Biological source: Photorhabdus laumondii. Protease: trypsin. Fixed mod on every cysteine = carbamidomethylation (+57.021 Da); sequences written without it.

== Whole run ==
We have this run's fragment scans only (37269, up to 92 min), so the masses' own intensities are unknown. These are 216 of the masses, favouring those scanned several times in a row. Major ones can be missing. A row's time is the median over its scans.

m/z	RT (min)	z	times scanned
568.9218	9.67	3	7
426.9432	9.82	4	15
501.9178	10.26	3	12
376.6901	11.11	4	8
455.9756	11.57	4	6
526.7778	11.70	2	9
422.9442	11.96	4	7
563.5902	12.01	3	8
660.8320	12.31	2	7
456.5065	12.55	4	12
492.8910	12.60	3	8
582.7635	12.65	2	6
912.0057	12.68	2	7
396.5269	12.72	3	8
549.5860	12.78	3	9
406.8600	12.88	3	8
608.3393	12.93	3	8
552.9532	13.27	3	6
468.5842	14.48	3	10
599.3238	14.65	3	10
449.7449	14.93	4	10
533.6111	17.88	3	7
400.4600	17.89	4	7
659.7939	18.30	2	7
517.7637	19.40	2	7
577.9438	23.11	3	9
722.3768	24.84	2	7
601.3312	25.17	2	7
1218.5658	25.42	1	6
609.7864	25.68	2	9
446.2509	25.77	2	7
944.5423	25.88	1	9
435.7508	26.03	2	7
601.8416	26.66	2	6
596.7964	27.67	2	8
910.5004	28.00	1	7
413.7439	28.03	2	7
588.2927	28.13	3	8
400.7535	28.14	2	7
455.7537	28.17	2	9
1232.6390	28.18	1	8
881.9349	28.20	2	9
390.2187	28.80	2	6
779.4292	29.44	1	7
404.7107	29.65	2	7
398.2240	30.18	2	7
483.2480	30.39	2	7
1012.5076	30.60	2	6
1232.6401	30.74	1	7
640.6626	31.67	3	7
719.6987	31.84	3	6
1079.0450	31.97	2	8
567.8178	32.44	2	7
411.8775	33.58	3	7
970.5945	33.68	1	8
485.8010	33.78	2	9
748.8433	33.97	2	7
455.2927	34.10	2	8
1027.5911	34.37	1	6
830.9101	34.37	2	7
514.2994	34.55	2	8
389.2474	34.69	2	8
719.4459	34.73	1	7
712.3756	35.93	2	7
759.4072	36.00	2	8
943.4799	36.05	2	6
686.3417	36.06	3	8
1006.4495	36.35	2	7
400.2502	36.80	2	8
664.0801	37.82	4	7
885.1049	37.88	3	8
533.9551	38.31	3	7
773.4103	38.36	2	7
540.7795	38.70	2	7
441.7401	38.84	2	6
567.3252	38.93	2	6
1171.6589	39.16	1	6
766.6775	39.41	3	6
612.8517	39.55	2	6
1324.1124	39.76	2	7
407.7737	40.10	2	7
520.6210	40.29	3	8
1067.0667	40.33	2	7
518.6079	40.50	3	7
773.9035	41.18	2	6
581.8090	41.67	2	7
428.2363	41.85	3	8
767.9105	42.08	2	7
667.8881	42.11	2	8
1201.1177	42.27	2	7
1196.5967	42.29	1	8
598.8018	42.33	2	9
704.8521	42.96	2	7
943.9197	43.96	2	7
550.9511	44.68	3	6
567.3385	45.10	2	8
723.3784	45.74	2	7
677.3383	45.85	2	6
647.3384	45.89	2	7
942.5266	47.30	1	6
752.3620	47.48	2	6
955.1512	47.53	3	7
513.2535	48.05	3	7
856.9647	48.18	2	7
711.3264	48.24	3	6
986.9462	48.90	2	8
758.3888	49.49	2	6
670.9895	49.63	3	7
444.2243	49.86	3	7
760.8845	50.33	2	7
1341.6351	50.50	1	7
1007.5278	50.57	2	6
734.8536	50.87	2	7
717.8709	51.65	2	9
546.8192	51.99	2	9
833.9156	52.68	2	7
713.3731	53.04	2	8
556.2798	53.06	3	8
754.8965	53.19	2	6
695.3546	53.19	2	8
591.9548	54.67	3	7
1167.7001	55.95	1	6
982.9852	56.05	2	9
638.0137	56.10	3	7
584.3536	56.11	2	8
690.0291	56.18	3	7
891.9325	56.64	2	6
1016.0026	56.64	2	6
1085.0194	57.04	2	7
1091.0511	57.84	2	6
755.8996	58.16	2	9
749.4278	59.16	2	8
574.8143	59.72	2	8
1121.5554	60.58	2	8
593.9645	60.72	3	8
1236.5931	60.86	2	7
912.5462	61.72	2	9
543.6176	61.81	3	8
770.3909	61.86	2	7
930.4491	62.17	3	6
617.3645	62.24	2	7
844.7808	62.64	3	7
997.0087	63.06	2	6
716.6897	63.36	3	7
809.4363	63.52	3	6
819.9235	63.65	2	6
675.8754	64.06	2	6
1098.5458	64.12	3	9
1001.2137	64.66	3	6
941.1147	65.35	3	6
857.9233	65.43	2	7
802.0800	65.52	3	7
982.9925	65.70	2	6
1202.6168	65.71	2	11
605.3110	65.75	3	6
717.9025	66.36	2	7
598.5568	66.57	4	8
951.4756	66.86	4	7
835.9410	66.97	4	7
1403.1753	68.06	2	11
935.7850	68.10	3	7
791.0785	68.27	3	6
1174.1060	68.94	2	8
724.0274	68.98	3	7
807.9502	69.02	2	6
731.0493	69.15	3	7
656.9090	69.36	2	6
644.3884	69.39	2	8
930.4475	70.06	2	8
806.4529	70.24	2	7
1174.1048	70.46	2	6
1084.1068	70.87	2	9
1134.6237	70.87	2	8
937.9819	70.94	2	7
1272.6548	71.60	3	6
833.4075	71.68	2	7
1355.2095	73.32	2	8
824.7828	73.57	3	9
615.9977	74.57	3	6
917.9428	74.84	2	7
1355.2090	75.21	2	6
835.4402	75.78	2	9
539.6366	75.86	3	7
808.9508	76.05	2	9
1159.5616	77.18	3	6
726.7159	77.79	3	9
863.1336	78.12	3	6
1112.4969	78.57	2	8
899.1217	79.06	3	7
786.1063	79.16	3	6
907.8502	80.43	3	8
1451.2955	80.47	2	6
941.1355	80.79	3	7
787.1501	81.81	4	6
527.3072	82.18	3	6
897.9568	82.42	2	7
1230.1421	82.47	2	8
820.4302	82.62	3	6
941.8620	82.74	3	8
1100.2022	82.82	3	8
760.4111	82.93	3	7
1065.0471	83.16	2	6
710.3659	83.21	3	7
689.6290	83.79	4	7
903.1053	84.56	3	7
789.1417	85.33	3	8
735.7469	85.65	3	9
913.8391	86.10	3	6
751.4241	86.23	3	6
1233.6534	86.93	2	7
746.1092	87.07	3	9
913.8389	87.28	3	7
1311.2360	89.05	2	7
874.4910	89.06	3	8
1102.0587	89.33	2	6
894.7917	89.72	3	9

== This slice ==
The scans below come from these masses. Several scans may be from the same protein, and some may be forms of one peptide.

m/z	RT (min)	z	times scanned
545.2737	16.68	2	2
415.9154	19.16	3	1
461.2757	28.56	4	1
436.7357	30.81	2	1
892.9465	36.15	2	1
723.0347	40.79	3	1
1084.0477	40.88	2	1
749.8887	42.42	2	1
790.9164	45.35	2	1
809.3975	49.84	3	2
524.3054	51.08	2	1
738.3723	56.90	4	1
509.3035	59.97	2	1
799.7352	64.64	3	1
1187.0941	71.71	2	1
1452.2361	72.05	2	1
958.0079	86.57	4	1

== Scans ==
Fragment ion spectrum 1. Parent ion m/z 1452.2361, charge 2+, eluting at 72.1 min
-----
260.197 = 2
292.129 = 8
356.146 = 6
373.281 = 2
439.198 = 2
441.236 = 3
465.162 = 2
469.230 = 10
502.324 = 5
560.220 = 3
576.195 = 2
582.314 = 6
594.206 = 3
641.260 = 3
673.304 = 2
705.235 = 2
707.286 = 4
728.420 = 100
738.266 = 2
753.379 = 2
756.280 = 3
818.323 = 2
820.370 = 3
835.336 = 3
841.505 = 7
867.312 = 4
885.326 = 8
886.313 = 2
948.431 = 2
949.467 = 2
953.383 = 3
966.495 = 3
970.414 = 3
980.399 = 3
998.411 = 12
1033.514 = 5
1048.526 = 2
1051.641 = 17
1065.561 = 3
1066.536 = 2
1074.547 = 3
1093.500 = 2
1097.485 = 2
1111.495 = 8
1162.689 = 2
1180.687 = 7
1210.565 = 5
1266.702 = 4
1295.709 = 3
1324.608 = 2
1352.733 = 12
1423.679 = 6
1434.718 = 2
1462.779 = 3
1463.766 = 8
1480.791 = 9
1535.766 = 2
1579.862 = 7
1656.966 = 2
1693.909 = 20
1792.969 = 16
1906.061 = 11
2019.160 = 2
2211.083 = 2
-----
Possible sequences: {"YQFSDDEIIVNVQGDEPLIPEEIIK": "99%"}
Protein: 3-deoxy-manno-octulosonate cytidylyltransferase (kdsB, Q7N6C2)
Ion assignments:
260.197  y2
292.129  b2
356.146  int(PEE)
373.281  y3
439.198  b3
465.162  int(FSDD)
469.230  int(IPEE)
502.324  y4
582.314  int(PEEII)
641.260  b5
728.420  y6
756.280  b6
841.505  y7
867.312  b7-H2O
885.326  b7
970.414  a8
980.399  b8-H2O
998.411  b8
1051.641  y9
1111.495  b9
1180.687  y10
1210.565  b10
1295.709  y11
1324.608  b11
1352.733  y12
1423.679  b12
1462.779  y13-H2O
1463.766  y13-NH3
1480.791  y13
1579.862  y14
1693.909  y15
1792.969  y16
1906.061  y17

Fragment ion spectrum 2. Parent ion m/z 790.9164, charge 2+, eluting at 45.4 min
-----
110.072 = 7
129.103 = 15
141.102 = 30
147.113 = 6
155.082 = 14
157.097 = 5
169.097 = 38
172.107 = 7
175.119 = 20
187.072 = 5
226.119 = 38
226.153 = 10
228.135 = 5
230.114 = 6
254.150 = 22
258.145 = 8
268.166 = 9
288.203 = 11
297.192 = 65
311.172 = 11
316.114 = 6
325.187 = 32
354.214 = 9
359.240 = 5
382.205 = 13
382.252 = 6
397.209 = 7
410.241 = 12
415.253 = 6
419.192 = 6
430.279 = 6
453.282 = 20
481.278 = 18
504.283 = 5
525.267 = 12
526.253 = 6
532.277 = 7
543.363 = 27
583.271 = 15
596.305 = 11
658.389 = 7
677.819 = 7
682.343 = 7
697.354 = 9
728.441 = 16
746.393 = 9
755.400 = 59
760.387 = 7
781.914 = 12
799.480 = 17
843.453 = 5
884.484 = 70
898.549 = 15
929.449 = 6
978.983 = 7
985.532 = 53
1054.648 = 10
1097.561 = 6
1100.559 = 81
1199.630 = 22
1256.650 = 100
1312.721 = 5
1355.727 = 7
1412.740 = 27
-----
Possible sequences: {"APGVGVDTPEDLAAIR": "99%"}
Protein: 3-deoxy-manno-octulosonate cytidylyltransferase (kdsB, Q7N6C2)
Ion assignments:
129.103  int(GV-CO)
141.102  a2
155.082  int(PG)
157.097  int(GV)
169.097  b2
175.119  y1
226.119  b3
254.150  int(PGV)
288.203  y2
297.192  a4
311.172  int(PGVG)
325.187  b4
354.214  a5
359.240  y3
382.205  b5
410.241  int(PGVGV)
430.279  y4
453.282  a6
481.278  b6
525.267  int(PGVGVD)
526.253  int(PEDLA)
543.363  y5
596.305  b7
658.389  y6
697.354  b8
746.393  y15-H2O++
755.400  y15++
781.914  p-H2O++
884.484  y8
985.532  y9
1100.559  y10
1199.630  y11
1256.650  y12
1355.727  y13
1412.740  y14

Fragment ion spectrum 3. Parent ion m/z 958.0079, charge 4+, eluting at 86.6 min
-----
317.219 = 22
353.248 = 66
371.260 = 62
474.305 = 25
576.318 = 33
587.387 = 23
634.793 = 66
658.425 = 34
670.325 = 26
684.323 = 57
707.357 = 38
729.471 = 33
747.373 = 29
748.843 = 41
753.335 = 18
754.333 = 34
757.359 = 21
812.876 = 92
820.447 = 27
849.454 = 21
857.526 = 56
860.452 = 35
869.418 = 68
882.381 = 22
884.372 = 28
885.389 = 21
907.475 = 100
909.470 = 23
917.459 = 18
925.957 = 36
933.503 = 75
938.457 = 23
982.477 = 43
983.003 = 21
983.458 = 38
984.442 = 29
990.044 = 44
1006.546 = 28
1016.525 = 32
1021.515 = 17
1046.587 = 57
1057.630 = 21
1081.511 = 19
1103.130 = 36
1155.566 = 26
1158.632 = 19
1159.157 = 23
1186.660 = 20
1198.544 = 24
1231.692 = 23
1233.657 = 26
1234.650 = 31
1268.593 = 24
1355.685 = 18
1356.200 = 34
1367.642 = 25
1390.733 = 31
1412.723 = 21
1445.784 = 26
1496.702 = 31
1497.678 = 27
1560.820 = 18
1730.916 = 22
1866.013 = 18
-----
Possible sequences: {"TKVDEHDLSENVEQILLPAHGIGVDLVSLMMQLGK": "99%"}
Protein: Riboflavin biosynthesis protein RibD (ribD, A0A6L9JQX8)
Ion assignments:
317.219  y3
576.318  y5
634.793  b11++
684.323  b12++
707.357  y6
748.843  b13++
812.876  b14++
820.447  y7
849.454  y16++
869.418  b15++
907.475  y8
917.459  b16-NH3++
925.957  b16++
933.503  y18++
938.457  b8
990.044  y19++
1006.546  y9
1046.587  y20++
1103.130  y21++
1158.632  y22-NH3++
1231.692  y23++
1234.650  y11
1268.593  b11
1355.685  b25++
1356.200  b25++ M+1
1367.642  b12
1390.733  y13
1496.702  b13
1560.820  y15
1866.013  y18

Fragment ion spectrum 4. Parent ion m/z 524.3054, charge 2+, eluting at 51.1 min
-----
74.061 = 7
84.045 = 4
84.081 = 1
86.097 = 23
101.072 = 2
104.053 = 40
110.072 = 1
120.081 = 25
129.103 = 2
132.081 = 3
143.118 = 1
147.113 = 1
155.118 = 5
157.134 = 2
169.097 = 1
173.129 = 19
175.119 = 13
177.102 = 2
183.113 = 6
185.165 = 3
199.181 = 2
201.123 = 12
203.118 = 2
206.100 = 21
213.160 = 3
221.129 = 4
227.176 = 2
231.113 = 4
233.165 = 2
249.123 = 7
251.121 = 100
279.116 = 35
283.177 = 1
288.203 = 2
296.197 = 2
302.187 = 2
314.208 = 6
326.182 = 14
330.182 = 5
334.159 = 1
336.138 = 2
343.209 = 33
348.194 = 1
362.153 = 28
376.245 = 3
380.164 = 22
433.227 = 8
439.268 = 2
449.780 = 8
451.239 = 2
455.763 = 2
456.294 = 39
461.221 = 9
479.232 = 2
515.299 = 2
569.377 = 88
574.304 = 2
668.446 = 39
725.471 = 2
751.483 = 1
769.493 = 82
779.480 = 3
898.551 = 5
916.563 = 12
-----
Possible sequences: {"MFTVIIPAR": "99%"}
Protein: 3-deoxy-manno-octulosonate cytidylyltransferase (kdsB, Q7N6C2)
Ion assignments:
74.061  imm(T)
86.097  imm(L/I)
104.053  imm(M)
120.081  imm(F)
169.097  int(PA)
173.129  int(TV-CO)
175.119  y1
183.113  int(TV-H2O)
185.165  int(VI-CO)
199.181  int(II-CO)
201.123  int(TV)
213.160  int(VI)
221.129  int(FT-CO)
227.176  int(II)
231.113  int(FT-H2O)
249.123  int(FT)
251.121  a2
279.116  b2
296.197  int(TVI-H2O)
314.208  int(TVI)
326.182  y3-NH3
330.182  int(FTV-H2O)
343.209  y3
348.194  int(FTV)
362.153  b3-H2O
376.245  y7-H2O++
380.164  b3
439.268  y4-NH3
449.780  y8-H2O++
451.239  a4
456.294  y4
461.221  b4-H2O
479.232  b4
515.299  p-H2O++
569.377  y5
574.304  b5-H2O
668.446  y6
751.483  y7-H2O
769.493  y7
898.551  y8-H2O
916.563  y8

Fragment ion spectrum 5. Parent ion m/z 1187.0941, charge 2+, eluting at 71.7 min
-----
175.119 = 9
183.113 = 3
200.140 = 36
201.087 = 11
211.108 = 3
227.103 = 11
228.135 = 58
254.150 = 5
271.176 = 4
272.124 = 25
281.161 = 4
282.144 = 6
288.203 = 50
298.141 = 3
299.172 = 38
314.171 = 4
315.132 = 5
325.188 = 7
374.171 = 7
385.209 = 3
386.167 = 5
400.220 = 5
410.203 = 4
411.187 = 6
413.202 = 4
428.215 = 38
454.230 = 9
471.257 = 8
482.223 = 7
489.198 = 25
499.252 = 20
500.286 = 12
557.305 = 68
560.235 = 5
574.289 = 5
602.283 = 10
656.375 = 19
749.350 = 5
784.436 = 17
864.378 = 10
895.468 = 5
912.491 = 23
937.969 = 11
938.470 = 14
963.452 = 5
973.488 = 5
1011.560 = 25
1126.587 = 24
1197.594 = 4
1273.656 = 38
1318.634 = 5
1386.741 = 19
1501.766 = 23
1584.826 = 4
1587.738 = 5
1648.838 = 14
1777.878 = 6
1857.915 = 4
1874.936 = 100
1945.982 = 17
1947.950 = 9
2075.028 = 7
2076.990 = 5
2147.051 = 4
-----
Possible sequences: {"NLAEAPEFDIFDVQQVGPDLR": "99%"}
Protein: Riboflavin biosynthesis protein RibD (ribD, A0A6L9JQX8)
Ion assignments:
175.119  y1
200.140  a2
201.087  int(AE)
211.108  b2-NH3
227.103  int(PE)
228.135  b2
254.150  int(VGP)
271.176  a3
272.124  int(AEA)
281.161  b3-H2O
282.144  b3-NH3
288.203  y2
298.141  int(EAP)
299.172  b3
314.171  int(LAE)
374.171  int(PEF)
385.209  int(LAEA)
400.220  a4
410.203  b4-H2O
411.187  b4-NH3
428.215  b4
471.257  a5
482.223  b5-NH3
489.198  int(PEFD)
499.252  b5
500.286  y4
557.305  y5
602.283  int(PEFDI)
656.375  y6
749.350  int(PEFDIF)
784.436  y7
895.468  y8-NH3
912.491  y8
937.969  y16++
938.470  y16++ M+1
973.488  y17++
1011.560  y9
1126.587  y10
1273.656  y11
1386.741  y12
1501.766  y13
1648.838  y14
1777.878  y15
1857.915  y16-NH3
1874.936  y16
1945.982  y17
2075.028  y18

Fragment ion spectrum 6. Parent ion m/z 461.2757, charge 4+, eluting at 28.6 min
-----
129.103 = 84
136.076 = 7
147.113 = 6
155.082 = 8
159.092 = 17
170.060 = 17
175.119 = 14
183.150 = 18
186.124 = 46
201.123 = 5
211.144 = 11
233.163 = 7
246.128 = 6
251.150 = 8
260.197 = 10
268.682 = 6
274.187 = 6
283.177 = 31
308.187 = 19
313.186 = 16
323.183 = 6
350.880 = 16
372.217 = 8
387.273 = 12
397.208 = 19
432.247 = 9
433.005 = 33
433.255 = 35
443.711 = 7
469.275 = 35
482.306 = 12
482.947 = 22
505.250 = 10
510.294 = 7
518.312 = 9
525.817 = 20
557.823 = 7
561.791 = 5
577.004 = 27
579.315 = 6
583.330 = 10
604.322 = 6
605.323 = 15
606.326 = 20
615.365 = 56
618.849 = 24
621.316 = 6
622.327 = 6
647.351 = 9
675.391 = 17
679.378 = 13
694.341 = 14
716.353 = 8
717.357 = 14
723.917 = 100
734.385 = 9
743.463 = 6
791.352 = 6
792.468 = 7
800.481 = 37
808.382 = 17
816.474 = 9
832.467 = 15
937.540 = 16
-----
Possible sequences: {"LPGKPLADIHGKPMIVR": "99%"}
Protein: 3-deoxy-manno-octulosonate cytidylyltransferase (kdsB, Q7N6C2)
Ion assignments:
155.082  int(PG)
175.119  y1
183.150  a2
186.124  int(GK)
211.144  b2
251.150  int(IH)
274.187  y2
283.177  int(PGK)
308.187  y5++
313.186  y8+++
323.183  int(HGK)
350.880  y9+++
387.273  y3
397.208  int(PLAD)
433.005  y16++++
433.255  y16++++ M+1
469.275  y8++
482.947  y13+++
510.294  int(PLADI)
518.312  y4
525.817  y9++
577.004  y16+++
583.330  y10++
615.365  y5
618.849  y11++
647.351  int(PLADIH)
675.391  y12++
723.917  y13++
743.463  y6
792.468  b8
800.481  y7
816.474  y15++
937.540  y8
Likely also present: LNDFGDLK (2+), giving y1 147.113, y2 260.197, y4 432.247, y5 579.315, y6 694.341, y7 808.382

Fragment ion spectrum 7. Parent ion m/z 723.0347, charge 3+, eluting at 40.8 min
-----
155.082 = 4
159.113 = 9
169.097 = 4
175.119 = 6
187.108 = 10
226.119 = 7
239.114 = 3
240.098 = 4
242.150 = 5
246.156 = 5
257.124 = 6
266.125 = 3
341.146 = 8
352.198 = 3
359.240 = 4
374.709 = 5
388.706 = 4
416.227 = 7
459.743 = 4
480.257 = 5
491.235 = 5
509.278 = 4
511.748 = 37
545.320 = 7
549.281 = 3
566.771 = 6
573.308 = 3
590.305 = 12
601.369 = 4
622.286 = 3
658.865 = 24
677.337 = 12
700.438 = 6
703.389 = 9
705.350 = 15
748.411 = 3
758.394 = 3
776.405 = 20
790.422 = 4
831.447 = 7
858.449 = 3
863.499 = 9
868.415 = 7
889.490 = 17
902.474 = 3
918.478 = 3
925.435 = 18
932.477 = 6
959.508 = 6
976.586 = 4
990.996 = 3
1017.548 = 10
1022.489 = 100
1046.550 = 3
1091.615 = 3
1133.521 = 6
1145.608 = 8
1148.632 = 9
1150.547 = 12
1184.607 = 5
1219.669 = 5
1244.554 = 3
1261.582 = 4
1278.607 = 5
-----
Possible sequences: {"VSPQHQVIQQPGYCWLAR": "99%"}
Protein: Riboflavin biosynthesis protein RibD (ribD, A0A6L9JQX8)
Ion assignments:
155.082  int(PG)
159.113  a2
169.097  b2-H2O
175.119  y1
187.108  b2
242.150  int(IQ)
246.156  y2
257.124  int(QQ)
266.125  int(QH)
359.240  y3
388.706  b7++
491.235  int(PQHQ)
509.278  b9++
511.748  y8++
545.320  y4
549.281  b5
573.308  b10++
590.305  int(PQHQV)
677.337  b6
703.389  int(PQHQVI)
705.350  y5
748.411  a7
758.394  b7-H2O
776.405  b7
868.415  y6
889.490  b8
925.435  y7
990.996  y16++
1017.548  b9
1022.489  y8
1133.521  y9-NH3
1145.608  b10
1150.547  y9
1261.582  y10-NH3
1278.607  y10
Likely also present: GAPAGDLYVQVQVK (2+), giving b3 226.119, y5 601.369, y6 700.438, y7 863.499, y8 976.586, y9 1091.615, y10 1148.632, y11 1219.669

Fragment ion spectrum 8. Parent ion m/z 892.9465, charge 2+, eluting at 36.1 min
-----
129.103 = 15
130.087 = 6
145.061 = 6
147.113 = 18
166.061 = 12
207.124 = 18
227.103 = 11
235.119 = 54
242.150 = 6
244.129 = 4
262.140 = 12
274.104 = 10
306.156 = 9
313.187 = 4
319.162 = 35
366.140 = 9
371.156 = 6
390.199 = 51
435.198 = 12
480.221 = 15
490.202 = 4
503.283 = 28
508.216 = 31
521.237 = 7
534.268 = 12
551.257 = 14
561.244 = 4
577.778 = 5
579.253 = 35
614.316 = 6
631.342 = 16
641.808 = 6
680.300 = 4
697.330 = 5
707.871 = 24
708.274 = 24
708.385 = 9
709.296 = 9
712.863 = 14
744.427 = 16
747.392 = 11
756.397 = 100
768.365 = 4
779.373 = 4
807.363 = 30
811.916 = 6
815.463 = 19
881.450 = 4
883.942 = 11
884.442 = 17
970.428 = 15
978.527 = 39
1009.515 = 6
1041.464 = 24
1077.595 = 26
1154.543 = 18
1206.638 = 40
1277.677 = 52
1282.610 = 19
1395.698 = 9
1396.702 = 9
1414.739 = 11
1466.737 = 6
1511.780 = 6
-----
Possible sequences: {"SGEPHAEVYALQIAGDK": "99%"}
Protein: Riboflavin biosynthesis protein RibD (ribD, A0A6L9JQX8)
Ion assignments:
129.103  y1-H2O
130.087  y1-NH3
145.061  b2
147.113  y1
207.124  int(PH-CO)
227.103  int(EP)
235.119  int(PH)
242.150  int(LQ)
244.129  y2-H2O
262.140  y2
274.104  b3
306.156  int(PHA)
313.187  int(ALQ)
319.162  y3
371.156  b4
390.199  y4
435.198  int(EPHA)
480.221  a5
490.202  b5-H2O
503.283  y5
508.216  b5
521.237  b10++
534.268  int(PHAEV)
551.257  a6
561.244  b6-H2O
577.778  b11++
579.253  b6
614.316  y6-NH3
631.342  y6
641.808  b12++
697.330  int(PHAEVY)
707.871  y13++
708.385  y13++ M+1
744.427  y7
747.392  y14-H2O++
756.397  y14++
779.373  a8
807.363  b8
811.916  y15-H2O++
815.463  y8
883.942  p-H2O++
884.442  p-H2O++ M+1
970.428  b9
978.527  y9
1041.464  b10
1077.595  y10
1154.543  b11
1206.638  y11
1277.677  y12
1282.610  b12
1395.698  b13
1396.702  b13 M+1
1414.739  y13
1466.737  b14
1511.780  y14

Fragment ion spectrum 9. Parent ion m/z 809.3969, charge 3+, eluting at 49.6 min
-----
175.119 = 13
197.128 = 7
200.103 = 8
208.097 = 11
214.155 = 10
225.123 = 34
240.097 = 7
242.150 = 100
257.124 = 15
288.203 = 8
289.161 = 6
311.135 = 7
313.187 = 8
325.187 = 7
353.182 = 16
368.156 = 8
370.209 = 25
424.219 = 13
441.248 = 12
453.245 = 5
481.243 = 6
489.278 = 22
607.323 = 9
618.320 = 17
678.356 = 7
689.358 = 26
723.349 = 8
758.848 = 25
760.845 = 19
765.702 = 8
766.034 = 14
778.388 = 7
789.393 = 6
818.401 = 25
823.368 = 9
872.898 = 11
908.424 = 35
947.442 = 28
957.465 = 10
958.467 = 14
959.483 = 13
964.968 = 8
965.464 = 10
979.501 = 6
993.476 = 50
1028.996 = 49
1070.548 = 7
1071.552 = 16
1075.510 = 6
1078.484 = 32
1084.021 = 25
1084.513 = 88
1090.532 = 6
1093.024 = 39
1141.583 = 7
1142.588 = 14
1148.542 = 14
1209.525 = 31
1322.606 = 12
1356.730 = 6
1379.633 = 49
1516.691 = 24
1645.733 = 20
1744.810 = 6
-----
Possible sequences: {"LQQAGIAVEHGLMMEEAESLNR": "99%"}
Protein: Riboflavin biosynthesis protein RibD (ribD, A0A6L9JQX8)
Ion assignments:
175.119  y1
200.103  int(QA)
214.155  a2
225.123  b2-NH3
242.150  b2
257.124  int(QQ)
289.161  y2
313.187  int(AGIA)
353.182  b3-NH3
370.209  b3
424.219  b4-NH3
441.248  b4
481.243  b5-NH3
489.278  y4
618.320  y5
689.358  y6
758.848  y13++
818.401  y7
823.368  y14++
872.898  y15++
908.424  y16++
947.442  y8
964.968  y17++
965.464  y17++ M+1
993.476  y18++
1028.996  y19++
1078.484  y9
1084.021  y20-H2O++
1084.513  y20-NH3++
1093.024  y20++
1148.542  y21-NH3++
1209.525  y10
1322.606  y11
1379.633  y12
1516.691  y13
1645.733  y14
1744.810  y15

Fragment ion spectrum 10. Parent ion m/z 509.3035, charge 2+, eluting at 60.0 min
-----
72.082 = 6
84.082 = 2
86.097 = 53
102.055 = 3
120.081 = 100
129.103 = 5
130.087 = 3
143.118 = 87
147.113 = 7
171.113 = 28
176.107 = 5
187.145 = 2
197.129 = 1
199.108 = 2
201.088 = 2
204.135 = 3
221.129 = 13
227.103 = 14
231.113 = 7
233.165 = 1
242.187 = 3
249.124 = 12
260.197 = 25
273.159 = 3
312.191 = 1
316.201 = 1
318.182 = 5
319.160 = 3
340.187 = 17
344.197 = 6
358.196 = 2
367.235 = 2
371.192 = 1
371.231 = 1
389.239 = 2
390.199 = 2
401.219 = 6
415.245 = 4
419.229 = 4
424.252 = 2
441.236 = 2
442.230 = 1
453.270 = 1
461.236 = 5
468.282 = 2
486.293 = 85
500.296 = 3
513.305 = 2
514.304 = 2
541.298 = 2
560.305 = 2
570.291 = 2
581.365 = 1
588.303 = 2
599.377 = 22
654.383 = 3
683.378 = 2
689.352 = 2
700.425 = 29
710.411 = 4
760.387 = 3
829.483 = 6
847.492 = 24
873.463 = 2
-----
Possible sequences: {"GLFTIPELK": "99%"}
Protein: Riboflavin biosynthesis protein RibD (ribD, A0A6L9JQX8)
Ion assignments:
84.082  imm(K-NH3)
86.097  imm(L/I)
102.055  imm(E)
120.081  imm(F)
129.103  y1-H2O
130.087  y1-NH3
143.118  a2
147.113  y1
171.113  b2
199.108  int(PE-CO)
221.129  int(FT-CO)
227.103  int(PE)
231.113  int(FT-H2O)
242.187  y2-H2O
249.124  int(FT)
260.197  y2
312.191  int(TIP)
318.182  b3
340.187  int(IPE)
371.231  y3-H2O
389.239  y3
401.219  b4-H2O
415.245  y7-H2O++
419.229  b4
424.252  y7++
441.236  int(TIPE)
453.270  int(IPEL)
468.282  y4-H2O
486.293  y4
500.296  p-H2O++
514.304  b5-H2O
581.365  y5-H2O
599.377  y5
700.425  y6
829.483  y7-H2O
847.492  y7
Likely also present: VAAEGIILAEVAADGK (3+), giving y2 204.135, y3 319.160, b4 371.192, y4 390.199, y5 461.236, b6 541.298, y6 560.305, b7 654.383, y7 689.352, y8 760.387, y9 873.463

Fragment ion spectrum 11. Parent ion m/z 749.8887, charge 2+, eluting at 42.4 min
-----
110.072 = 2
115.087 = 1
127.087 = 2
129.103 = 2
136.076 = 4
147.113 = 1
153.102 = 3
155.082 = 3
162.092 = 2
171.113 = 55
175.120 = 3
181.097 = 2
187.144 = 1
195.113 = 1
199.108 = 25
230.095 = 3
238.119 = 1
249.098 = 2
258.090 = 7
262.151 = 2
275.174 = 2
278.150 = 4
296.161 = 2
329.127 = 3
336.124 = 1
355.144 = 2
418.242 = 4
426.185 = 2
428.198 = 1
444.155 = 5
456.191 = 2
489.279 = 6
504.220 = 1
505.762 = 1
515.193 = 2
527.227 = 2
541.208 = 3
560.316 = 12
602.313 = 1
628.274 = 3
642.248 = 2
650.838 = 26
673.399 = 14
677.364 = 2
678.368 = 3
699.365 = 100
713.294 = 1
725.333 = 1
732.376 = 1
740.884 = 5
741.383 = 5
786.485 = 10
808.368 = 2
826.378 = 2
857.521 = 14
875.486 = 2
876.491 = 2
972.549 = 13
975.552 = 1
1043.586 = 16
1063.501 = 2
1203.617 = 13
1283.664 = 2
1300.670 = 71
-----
Possible sequences: {"TPPCADALIAAGVSR": "99%"}
Protein: Riboflavin biosynthesis protein RibD (ribD, A0A6L9JQX8)
Ion assignments:
171.113  a2
175.120  y1
181.097  b2-H2O
195.113  int(PP)
199.108  b2
230.095  int(PC-CO)
258.090  int(PC)
262.151  y2
278.150  b3-H2O
296.161  b3
329.127  int(PCA)
355.144  int(PPC)
418.242  y4
426.185  int(PPCA)
428.198  a4
444.155  int(PCAD)
456.191  b4
489.279  y5
515.193  int(PCADA)
527.227  b5
541.208  int(PPCAD)
560.316  y6
602.313  y12++
628.274  int(PCADAL)
650.838  y13++
673.399  y7
699.365  y14++
713.294  b7
740.884  p-H2O++
741.383  p-H2O++ M+1
786.485  y8
808.368  b8-H2O
826.378  b8
857.521  y9
972.549  y10
1043.586  y11
1203.617  y12
1300.670  y13

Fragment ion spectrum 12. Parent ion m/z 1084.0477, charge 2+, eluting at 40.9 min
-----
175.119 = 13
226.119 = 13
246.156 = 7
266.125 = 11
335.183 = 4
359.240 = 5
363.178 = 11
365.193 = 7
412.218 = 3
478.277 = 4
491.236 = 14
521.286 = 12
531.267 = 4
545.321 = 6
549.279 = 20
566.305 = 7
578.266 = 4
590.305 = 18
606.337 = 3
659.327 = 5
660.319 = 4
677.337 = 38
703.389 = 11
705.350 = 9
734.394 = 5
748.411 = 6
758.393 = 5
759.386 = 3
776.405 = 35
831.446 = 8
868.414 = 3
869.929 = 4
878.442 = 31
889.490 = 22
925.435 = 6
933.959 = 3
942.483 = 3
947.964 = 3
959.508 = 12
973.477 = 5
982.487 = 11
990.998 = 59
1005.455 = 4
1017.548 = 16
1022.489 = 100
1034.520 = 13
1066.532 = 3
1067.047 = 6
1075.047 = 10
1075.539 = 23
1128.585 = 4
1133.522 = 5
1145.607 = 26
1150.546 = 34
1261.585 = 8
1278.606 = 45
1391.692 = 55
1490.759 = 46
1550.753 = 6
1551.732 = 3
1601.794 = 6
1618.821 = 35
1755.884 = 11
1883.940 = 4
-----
The same neutral mass as scan 7, in a different charge state and at about the same time. The peaks in common include that scan's y4, y5, y6, y7, y8, y9, y10 and y16++.
Possible sequences: {"VSPQHQVIQQPGYCWLAR": "99%"}
Protein: Riboflavin biosynthesis protein RibD (ribD, A0A6L9JQX8)
Ion assignments:
175.119  y1
226.119  int(PQ)
246.156  y2
266.125  int(QH)
359.240  y3
363.178  int(PQH)
365.193  int(HQV)
412.218  b4
478.277  int(HQVI)
491.236  int(PQHQ)
521.286  a5
531.267  b5-H2O
545.321  y4
549.279  b5
590.305  int(PQHQV)
659.327  b6-H2O
660.319  b6-H2O M+1
677.337  b6
703.389  int(PQHQVI)
705.350  y5
748.411  a7
758.393  b7-H2O
759.386  b7-NH3
776.405  b7
868.414  y6
869.929  y14-NH3++
878.442  y14++
889.490  b8
925.435  y7
933.959  y15-NH3++
982.487  y16-NH3++
990.998  y16++
1005.455  y8-NH3
1017.548  b9
1022.489  y8
1034.520  y17++
1075.047  p-H2O++
1075.539  p-NH3++
1128.585  b10-NH3
1133.522  y9-NH3
1145.607  b10
1150.546  y9
1261.585  y10-NH3
1278.606  y10
1391.692  y11
1490.759  y12
1601.794  y13-NH3
1618.821  y13
1755.884  y14
1883.940  y15

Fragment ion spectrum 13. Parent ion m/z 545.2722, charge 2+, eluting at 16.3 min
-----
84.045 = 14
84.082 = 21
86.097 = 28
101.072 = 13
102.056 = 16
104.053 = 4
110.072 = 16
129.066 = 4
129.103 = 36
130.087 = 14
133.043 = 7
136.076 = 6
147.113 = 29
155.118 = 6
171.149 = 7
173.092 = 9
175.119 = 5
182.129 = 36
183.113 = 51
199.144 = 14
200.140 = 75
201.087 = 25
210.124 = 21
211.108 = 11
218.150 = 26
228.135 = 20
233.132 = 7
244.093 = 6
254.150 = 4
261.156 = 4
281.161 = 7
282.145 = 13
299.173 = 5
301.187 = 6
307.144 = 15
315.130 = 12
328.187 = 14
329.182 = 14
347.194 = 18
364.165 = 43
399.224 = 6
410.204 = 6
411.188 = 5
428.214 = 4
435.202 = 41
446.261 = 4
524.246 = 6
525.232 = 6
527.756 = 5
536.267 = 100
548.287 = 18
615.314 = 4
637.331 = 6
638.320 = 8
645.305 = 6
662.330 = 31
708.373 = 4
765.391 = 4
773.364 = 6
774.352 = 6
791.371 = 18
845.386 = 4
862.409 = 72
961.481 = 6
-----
Possible sequences: {"QVAENLAGCK": "99%"}
Protein: 3-deoxy-manno-octulosonate cytidylyltransferase (kdsB, Q7N6C2)
Ion assignments:
84.045  imm(E-H2O)
84.082  imm(K-NH3)
86.097  imm(L/I)
101.072  a1
102.056  imm(E)
129.066  int(AG)
129.103  y1-H2O
130.087  y1-NH3
133.043  imm(C(cam))
147.113  y1
173.092  int(AE-CO)
200.140  a2
201.087  int(AE)
210.124  b2-H2O
211.108  b2-NH3
228.135  b2
244.093  int(EN)
281.161  b3-H2O
282.145  b3-NH3
299.173  b3
307.144  y2
315.130  int(AEN)
364.165  y3
410.204  b4-H2O
411.188  b4-NH3
428.214  b4
435.202  y4
524.246  b5-H2O
525.232  b5-NH3
536.267  p-H2O++
548.287  y5
637.331  b6-H2O
638.320  b6-NH3
645.305  y6-NH3
662.330  y6
708.373  b7-H2O
765.391  b8-H2O
773.364  y7-H2O
774.352  y7-NH3
791.371  y7
845.386  y8-NH3
862.409  y8
961.481  y9

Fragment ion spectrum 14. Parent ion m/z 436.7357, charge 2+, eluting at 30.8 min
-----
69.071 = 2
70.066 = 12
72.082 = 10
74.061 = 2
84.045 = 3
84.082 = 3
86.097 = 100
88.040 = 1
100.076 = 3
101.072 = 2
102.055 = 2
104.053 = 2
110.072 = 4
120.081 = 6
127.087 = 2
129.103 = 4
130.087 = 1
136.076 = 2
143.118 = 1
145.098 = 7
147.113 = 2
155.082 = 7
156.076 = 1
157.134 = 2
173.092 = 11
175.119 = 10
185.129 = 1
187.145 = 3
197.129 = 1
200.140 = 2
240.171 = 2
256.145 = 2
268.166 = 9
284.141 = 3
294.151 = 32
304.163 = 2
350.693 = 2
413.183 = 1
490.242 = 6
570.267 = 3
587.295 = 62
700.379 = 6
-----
Possible sequences: {"ATIPWER": "99%"}
Protein: 3-deoxy-manno-octulosonate cytidylyltransferase (kdsB, Q7N6C2)
Ion assignments:
70.066  imm(P)
74.061  imm(T)
84.045  imm(E-H2O)
86.097  imm(L/I)
102.055  imm(E)
145.098  a2
155.082  b2-H2O
173.092  b2
175.119  y1
256.145  int(PW-CO)
268.166  b3-H2O
284.141  int(PW)
294.151  y4++
304.163  y2
350.693  y5++
413.183  int(PWE)
490.242  y3
570.267  y4-NH3
587.295  y4
700.379  y5

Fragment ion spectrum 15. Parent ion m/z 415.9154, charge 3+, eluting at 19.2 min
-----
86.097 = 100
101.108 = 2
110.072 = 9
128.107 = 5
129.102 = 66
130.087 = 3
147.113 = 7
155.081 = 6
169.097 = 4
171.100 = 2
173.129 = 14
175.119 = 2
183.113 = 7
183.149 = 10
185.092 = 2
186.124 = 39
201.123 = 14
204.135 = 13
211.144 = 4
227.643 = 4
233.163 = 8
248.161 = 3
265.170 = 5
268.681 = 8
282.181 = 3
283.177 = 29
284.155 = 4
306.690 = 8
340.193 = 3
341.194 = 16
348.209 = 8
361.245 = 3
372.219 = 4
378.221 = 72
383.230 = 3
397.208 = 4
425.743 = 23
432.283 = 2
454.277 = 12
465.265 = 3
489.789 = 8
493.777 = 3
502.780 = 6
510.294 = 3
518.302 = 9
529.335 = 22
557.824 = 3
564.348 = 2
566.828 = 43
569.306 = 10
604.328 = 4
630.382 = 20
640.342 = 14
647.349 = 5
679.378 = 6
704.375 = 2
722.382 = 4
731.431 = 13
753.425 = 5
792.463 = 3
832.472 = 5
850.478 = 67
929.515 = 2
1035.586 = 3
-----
Relative to scan 6, this peptide measures about 596.35 Da lighter. Recurring here: that scan's b2 and b8. Shifted by that mass, divided by the ion's charge: scan 6's y6 to 147.113 (y1 here), y7 to 204.135 (y2 here), y8 to 341.194 (y3 here), y8++ to 171.100 (y3++ here), y9++ to 227.643 (y4++ here).
Possible sequences: {"LPGKPLADIHGK": "99%"}
Protein: 3-deoxy-manno-octulosonate cytidylyltransferase (kdsB, Q7N6C2)
Ion assignments:
86.097  imm(L/I)
101.108  imm(K)
110.072  imm(H)
129.102  y1-H2O
130.087  y1-NH3
147.113  y1
155.081  int(PG)
171.100  y3++
183.149  a2
186.124  y2-H2O
204.135  y2
211.144  b2
227.643  y4++
282.181  int(PLA)
283.177  int(PGK)
341.194  y3
378.221  y11+++
397.208  int(PLAD)
425.743  y8++
454.277  y4
489.789  y9++
510.294  int(PLADI)
518.302  y10++
557.824  y11-H2O++
564.348  int(PGKPLA)
566.828  y11++
569.306  y5
640.342  y6
647.349  int(PLADIH)
753.425  y7
792.463  b8
832.472  y8-H2O
850.478  y8
1035.586  y10

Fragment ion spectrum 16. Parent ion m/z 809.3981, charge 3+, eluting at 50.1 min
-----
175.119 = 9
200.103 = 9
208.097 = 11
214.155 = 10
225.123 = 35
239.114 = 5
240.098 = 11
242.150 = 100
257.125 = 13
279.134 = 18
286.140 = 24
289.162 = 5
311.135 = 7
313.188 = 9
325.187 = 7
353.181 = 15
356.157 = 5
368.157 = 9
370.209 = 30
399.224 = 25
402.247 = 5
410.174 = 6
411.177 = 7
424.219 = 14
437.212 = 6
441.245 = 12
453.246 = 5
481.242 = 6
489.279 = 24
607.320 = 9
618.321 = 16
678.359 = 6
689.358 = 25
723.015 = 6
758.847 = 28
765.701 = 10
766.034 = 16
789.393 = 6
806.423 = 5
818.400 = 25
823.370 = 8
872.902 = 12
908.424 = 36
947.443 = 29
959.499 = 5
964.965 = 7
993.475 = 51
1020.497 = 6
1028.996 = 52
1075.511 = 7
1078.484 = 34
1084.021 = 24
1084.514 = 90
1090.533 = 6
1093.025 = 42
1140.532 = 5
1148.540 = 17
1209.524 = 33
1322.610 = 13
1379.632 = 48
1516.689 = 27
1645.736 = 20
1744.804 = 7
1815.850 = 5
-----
The same precursor as scan 9 and at about the same time. Recurring here: that scan's y14++, y15, y15++, y16++, y17++, y18++, y19++ and y20++.
Possible sequences: {"LQQAGIAVEHGLMMEEAESLNR": "99%"}
Protein: Riboflavin biosynthesis protein RibD (ribD, A0A6L9JQX8)
Ion assignments:
175.119  y1
200.103  int(QA)
214.155  a2
225.123  b2-NH3
242.150  b2
257.125  int(QQ)
289.162  y2
313.188  int(AGIA)
353.181  b3-NH3
370.209  b3
402.247  y3
424.219  b4-NH3
437.212  int(AVEH)
441.245  b4
481.242  b5-NH3
489.279  y4
618.321  y5
689.358  y6
758.847  y13++
818.400  y7
823.370  y14++
872.902  y15++
908.424  y16++
947.443  y8
964.965  y17++
993.475  y18++
1028.996  y19++
1078.484  y9
1084.021  y20-H2O++
1084.514  y20-NH3++
1093.025  y20++
1148.540  y21-NH3++
1209.524  y10
1322.610  y11
1379.632  y12
1516.689  y13
1645.736  y14
1744.804  y15
1815.850  y16

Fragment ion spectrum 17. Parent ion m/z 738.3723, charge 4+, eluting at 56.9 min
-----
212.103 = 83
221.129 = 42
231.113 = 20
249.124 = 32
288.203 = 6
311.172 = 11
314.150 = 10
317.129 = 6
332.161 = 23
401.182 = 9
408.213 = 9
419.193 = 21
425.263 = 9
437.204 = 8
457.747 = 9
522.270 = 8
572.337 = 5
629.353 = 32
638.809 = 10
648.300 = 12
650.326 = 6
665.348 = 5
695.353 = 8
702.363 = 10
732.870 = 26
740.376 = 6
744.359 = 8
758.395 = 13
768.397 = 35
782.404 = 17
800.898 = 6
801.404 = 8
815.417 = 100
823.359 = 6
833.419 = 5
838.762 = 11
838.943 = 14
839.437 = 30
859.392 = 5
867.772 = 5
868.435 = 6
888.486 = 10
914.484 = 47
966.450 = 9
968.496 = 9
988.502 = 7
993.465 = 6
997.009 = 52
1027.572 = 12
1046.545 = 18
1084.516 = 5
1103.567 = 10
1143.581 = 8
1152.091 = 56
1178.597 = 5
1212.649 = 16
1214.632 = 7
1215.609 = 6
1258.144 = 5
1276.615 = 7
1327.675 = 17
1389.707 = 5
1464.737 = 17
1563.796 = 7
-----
Possible sequences: {"FTTSPNPNVGCVIVHDGQIVGEGFHLR": "99%"}
Protein: Riboflavin biosynthesis protein RibD (ribD, A0A6L9JQX8)
Ion assignments:
212.103  int(PN)
221.129  a2
231.113  b2-H2O
249.124  b2
288.203  y2
311.172  int(PNV)
317.129  int(VGC)
332.161  b3-H2O
408.213  y7++
419.193  b4-H2O
425.263  y3
437.204  b4
457.747  y8++
522.270  int(PNPNV)
572.337  y4
629.353  y5
648.300  b6
732.870  y13++
758.395  y6
768.397  y21+++
782.404  y14++
815.417  y7
838.762  y23+++
838.943  y15++
859.392  b8
867.772  y24+++
888.486  y16++
914.484  y8
968.496  y17++
988.502  y18-NH3++
997.009  y18++
1027.572  y9
1046.545  y19++
1103.567  y20++
1143.581  y21-NH3++
1152.091  y21++
1212.649  y11
1327.675  y12
1464.737  y13
1563.796  y14

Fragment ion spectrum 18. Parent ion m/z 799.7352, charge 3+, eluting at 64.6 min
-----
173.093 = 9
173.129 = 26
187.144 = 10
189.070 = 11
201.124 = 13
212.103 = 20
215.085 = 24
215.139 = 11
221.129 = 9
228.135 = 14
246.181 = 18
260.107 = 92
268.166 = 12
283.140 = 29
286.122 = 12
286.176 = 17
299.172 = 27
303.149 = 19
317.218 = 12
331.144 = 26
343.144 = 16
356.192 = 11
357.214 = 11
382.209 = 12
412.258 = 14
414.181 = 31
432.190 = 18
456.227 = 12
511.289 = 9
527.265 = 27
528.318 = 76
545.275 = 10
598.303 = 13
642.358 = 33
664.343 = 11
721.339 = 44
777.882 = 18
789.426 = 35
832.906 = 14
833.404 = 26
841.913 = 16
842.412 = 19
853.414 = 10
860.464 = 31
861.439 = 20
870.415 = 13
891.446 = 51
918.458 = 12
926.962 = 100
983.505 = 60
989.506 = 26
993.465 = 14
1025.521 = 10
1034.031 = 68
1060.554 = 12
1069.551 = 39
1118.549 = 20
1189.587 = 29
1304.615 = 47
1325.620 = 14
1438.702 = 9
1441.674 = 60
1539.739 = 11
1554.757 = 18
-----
Possible sequences: {"AGMATLAVQIHDAEEAFNPNAVK": "99%"}
Protein: 3-deoxy-manno-octulosonate cytidylyltransferase (kdsB, Q7N6C2)
Ion assignments:
173.093  int(AT)
187.144  int(TL-CO)
189.070  int(GM)
212.103  int(NP)
215.139  int(TL)
228.135  int(VQ)
246.181  y2
260.107  b3
268.166  int(ATL-H2O)
283.140  int(PNA)
286.176  int(ATL)
299.172  int(AVQ)
303.149  a4
317.218  y3
331.144  b4
357.214  int(ATLA)
382.209  int(PNAV)
412.258  int(LAVQ)
414.181  b5-H2O
432.190  b5
511.289  y5-NH3
527.265  b6-H2O
528.318  y5
545.275  b6
598.303  b7-H2O
642.358  y6
721.339  y13++
777.882  y14++
789.426  y7
832.906  y15-H2O++
833.404  y15-NH3++
841.913  y15++
842.412  y15++ M+1
860.464  y8
891.446  y16++
918.458  y17-NH3++
926.962  y17++
983.505  y18++
989.506  y9
1025.521  y19-NH3++
1034.031  y19++
1069.551  y20++
1118.549  y10
1189.587  y11
1304.615  y12
1441.674  y13
1554.757  y14

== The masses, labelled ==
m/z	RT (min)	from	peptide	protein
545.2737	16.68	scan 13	QVAENLAGCK	kdsB
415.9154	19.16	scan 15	LPGKPLADIHGK	kdsB
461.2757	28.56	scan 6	LPGKPLADIHGKPMIVR	kdsB
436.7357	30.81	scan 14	ATIPWER	kdsB
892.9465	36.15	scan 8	SGEPHAEVYALQIAGDK	ribD
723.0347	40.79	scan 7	VSPQHQVIQQPGYCWLAR	ribD
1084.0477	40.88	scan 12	VSPQHQVIQQPGYCWLAR	ribD
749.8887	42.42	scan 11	TPPCADALIAAGVSR	ribD
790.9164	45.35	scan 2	APGVGVDTPEDLAAIR	kdsB
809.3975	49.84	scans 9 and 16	LQQAGIAVEHGLMMEEAESLNR	ribD
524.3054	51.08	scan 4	MFTVIIPAR	kdsB
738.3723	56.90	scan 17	FTTSPNPNVGCVIVHDGQIVGEGFHLR	ribD
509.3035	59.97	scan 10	GLFTIPELK	ribD
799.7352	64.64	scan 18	AGMATLAVQIHDAEEAFNPNAVK	kdsB
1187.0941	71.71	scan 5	NLAEAPEFDIFDVQQVGPDLR	ribD
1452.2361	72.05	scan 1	YQFSDDEIIVNVQGDEPLIPEEIIK	kdsB
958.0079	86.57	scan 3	TKVDEHDLSENVEQILLPAHGIGVDLVSLMMQLGK	ribD

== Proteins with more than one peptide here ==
- Scans 1, 2, 4, 6, 13, 14, 15 and 18: 8 peptides of 3-deoxy-manno-octulosonate cytidylyltransferase (kdsB, Q7N6C2). These scans cover residues 1-9, 15-31, 85-142, 157-163 and 228-243 of its 249 residues.
- Scans 3, 5, 7, 8, 9, 10, 11, 12, 16 and 17: 8 peptides of Riboflavin biosynthesis protein RibD (ribD, A0A6L9JQX8). These scans cover residues 13-56, 75-89, 109-130, 232-284 and 326-355 of its 362 residues.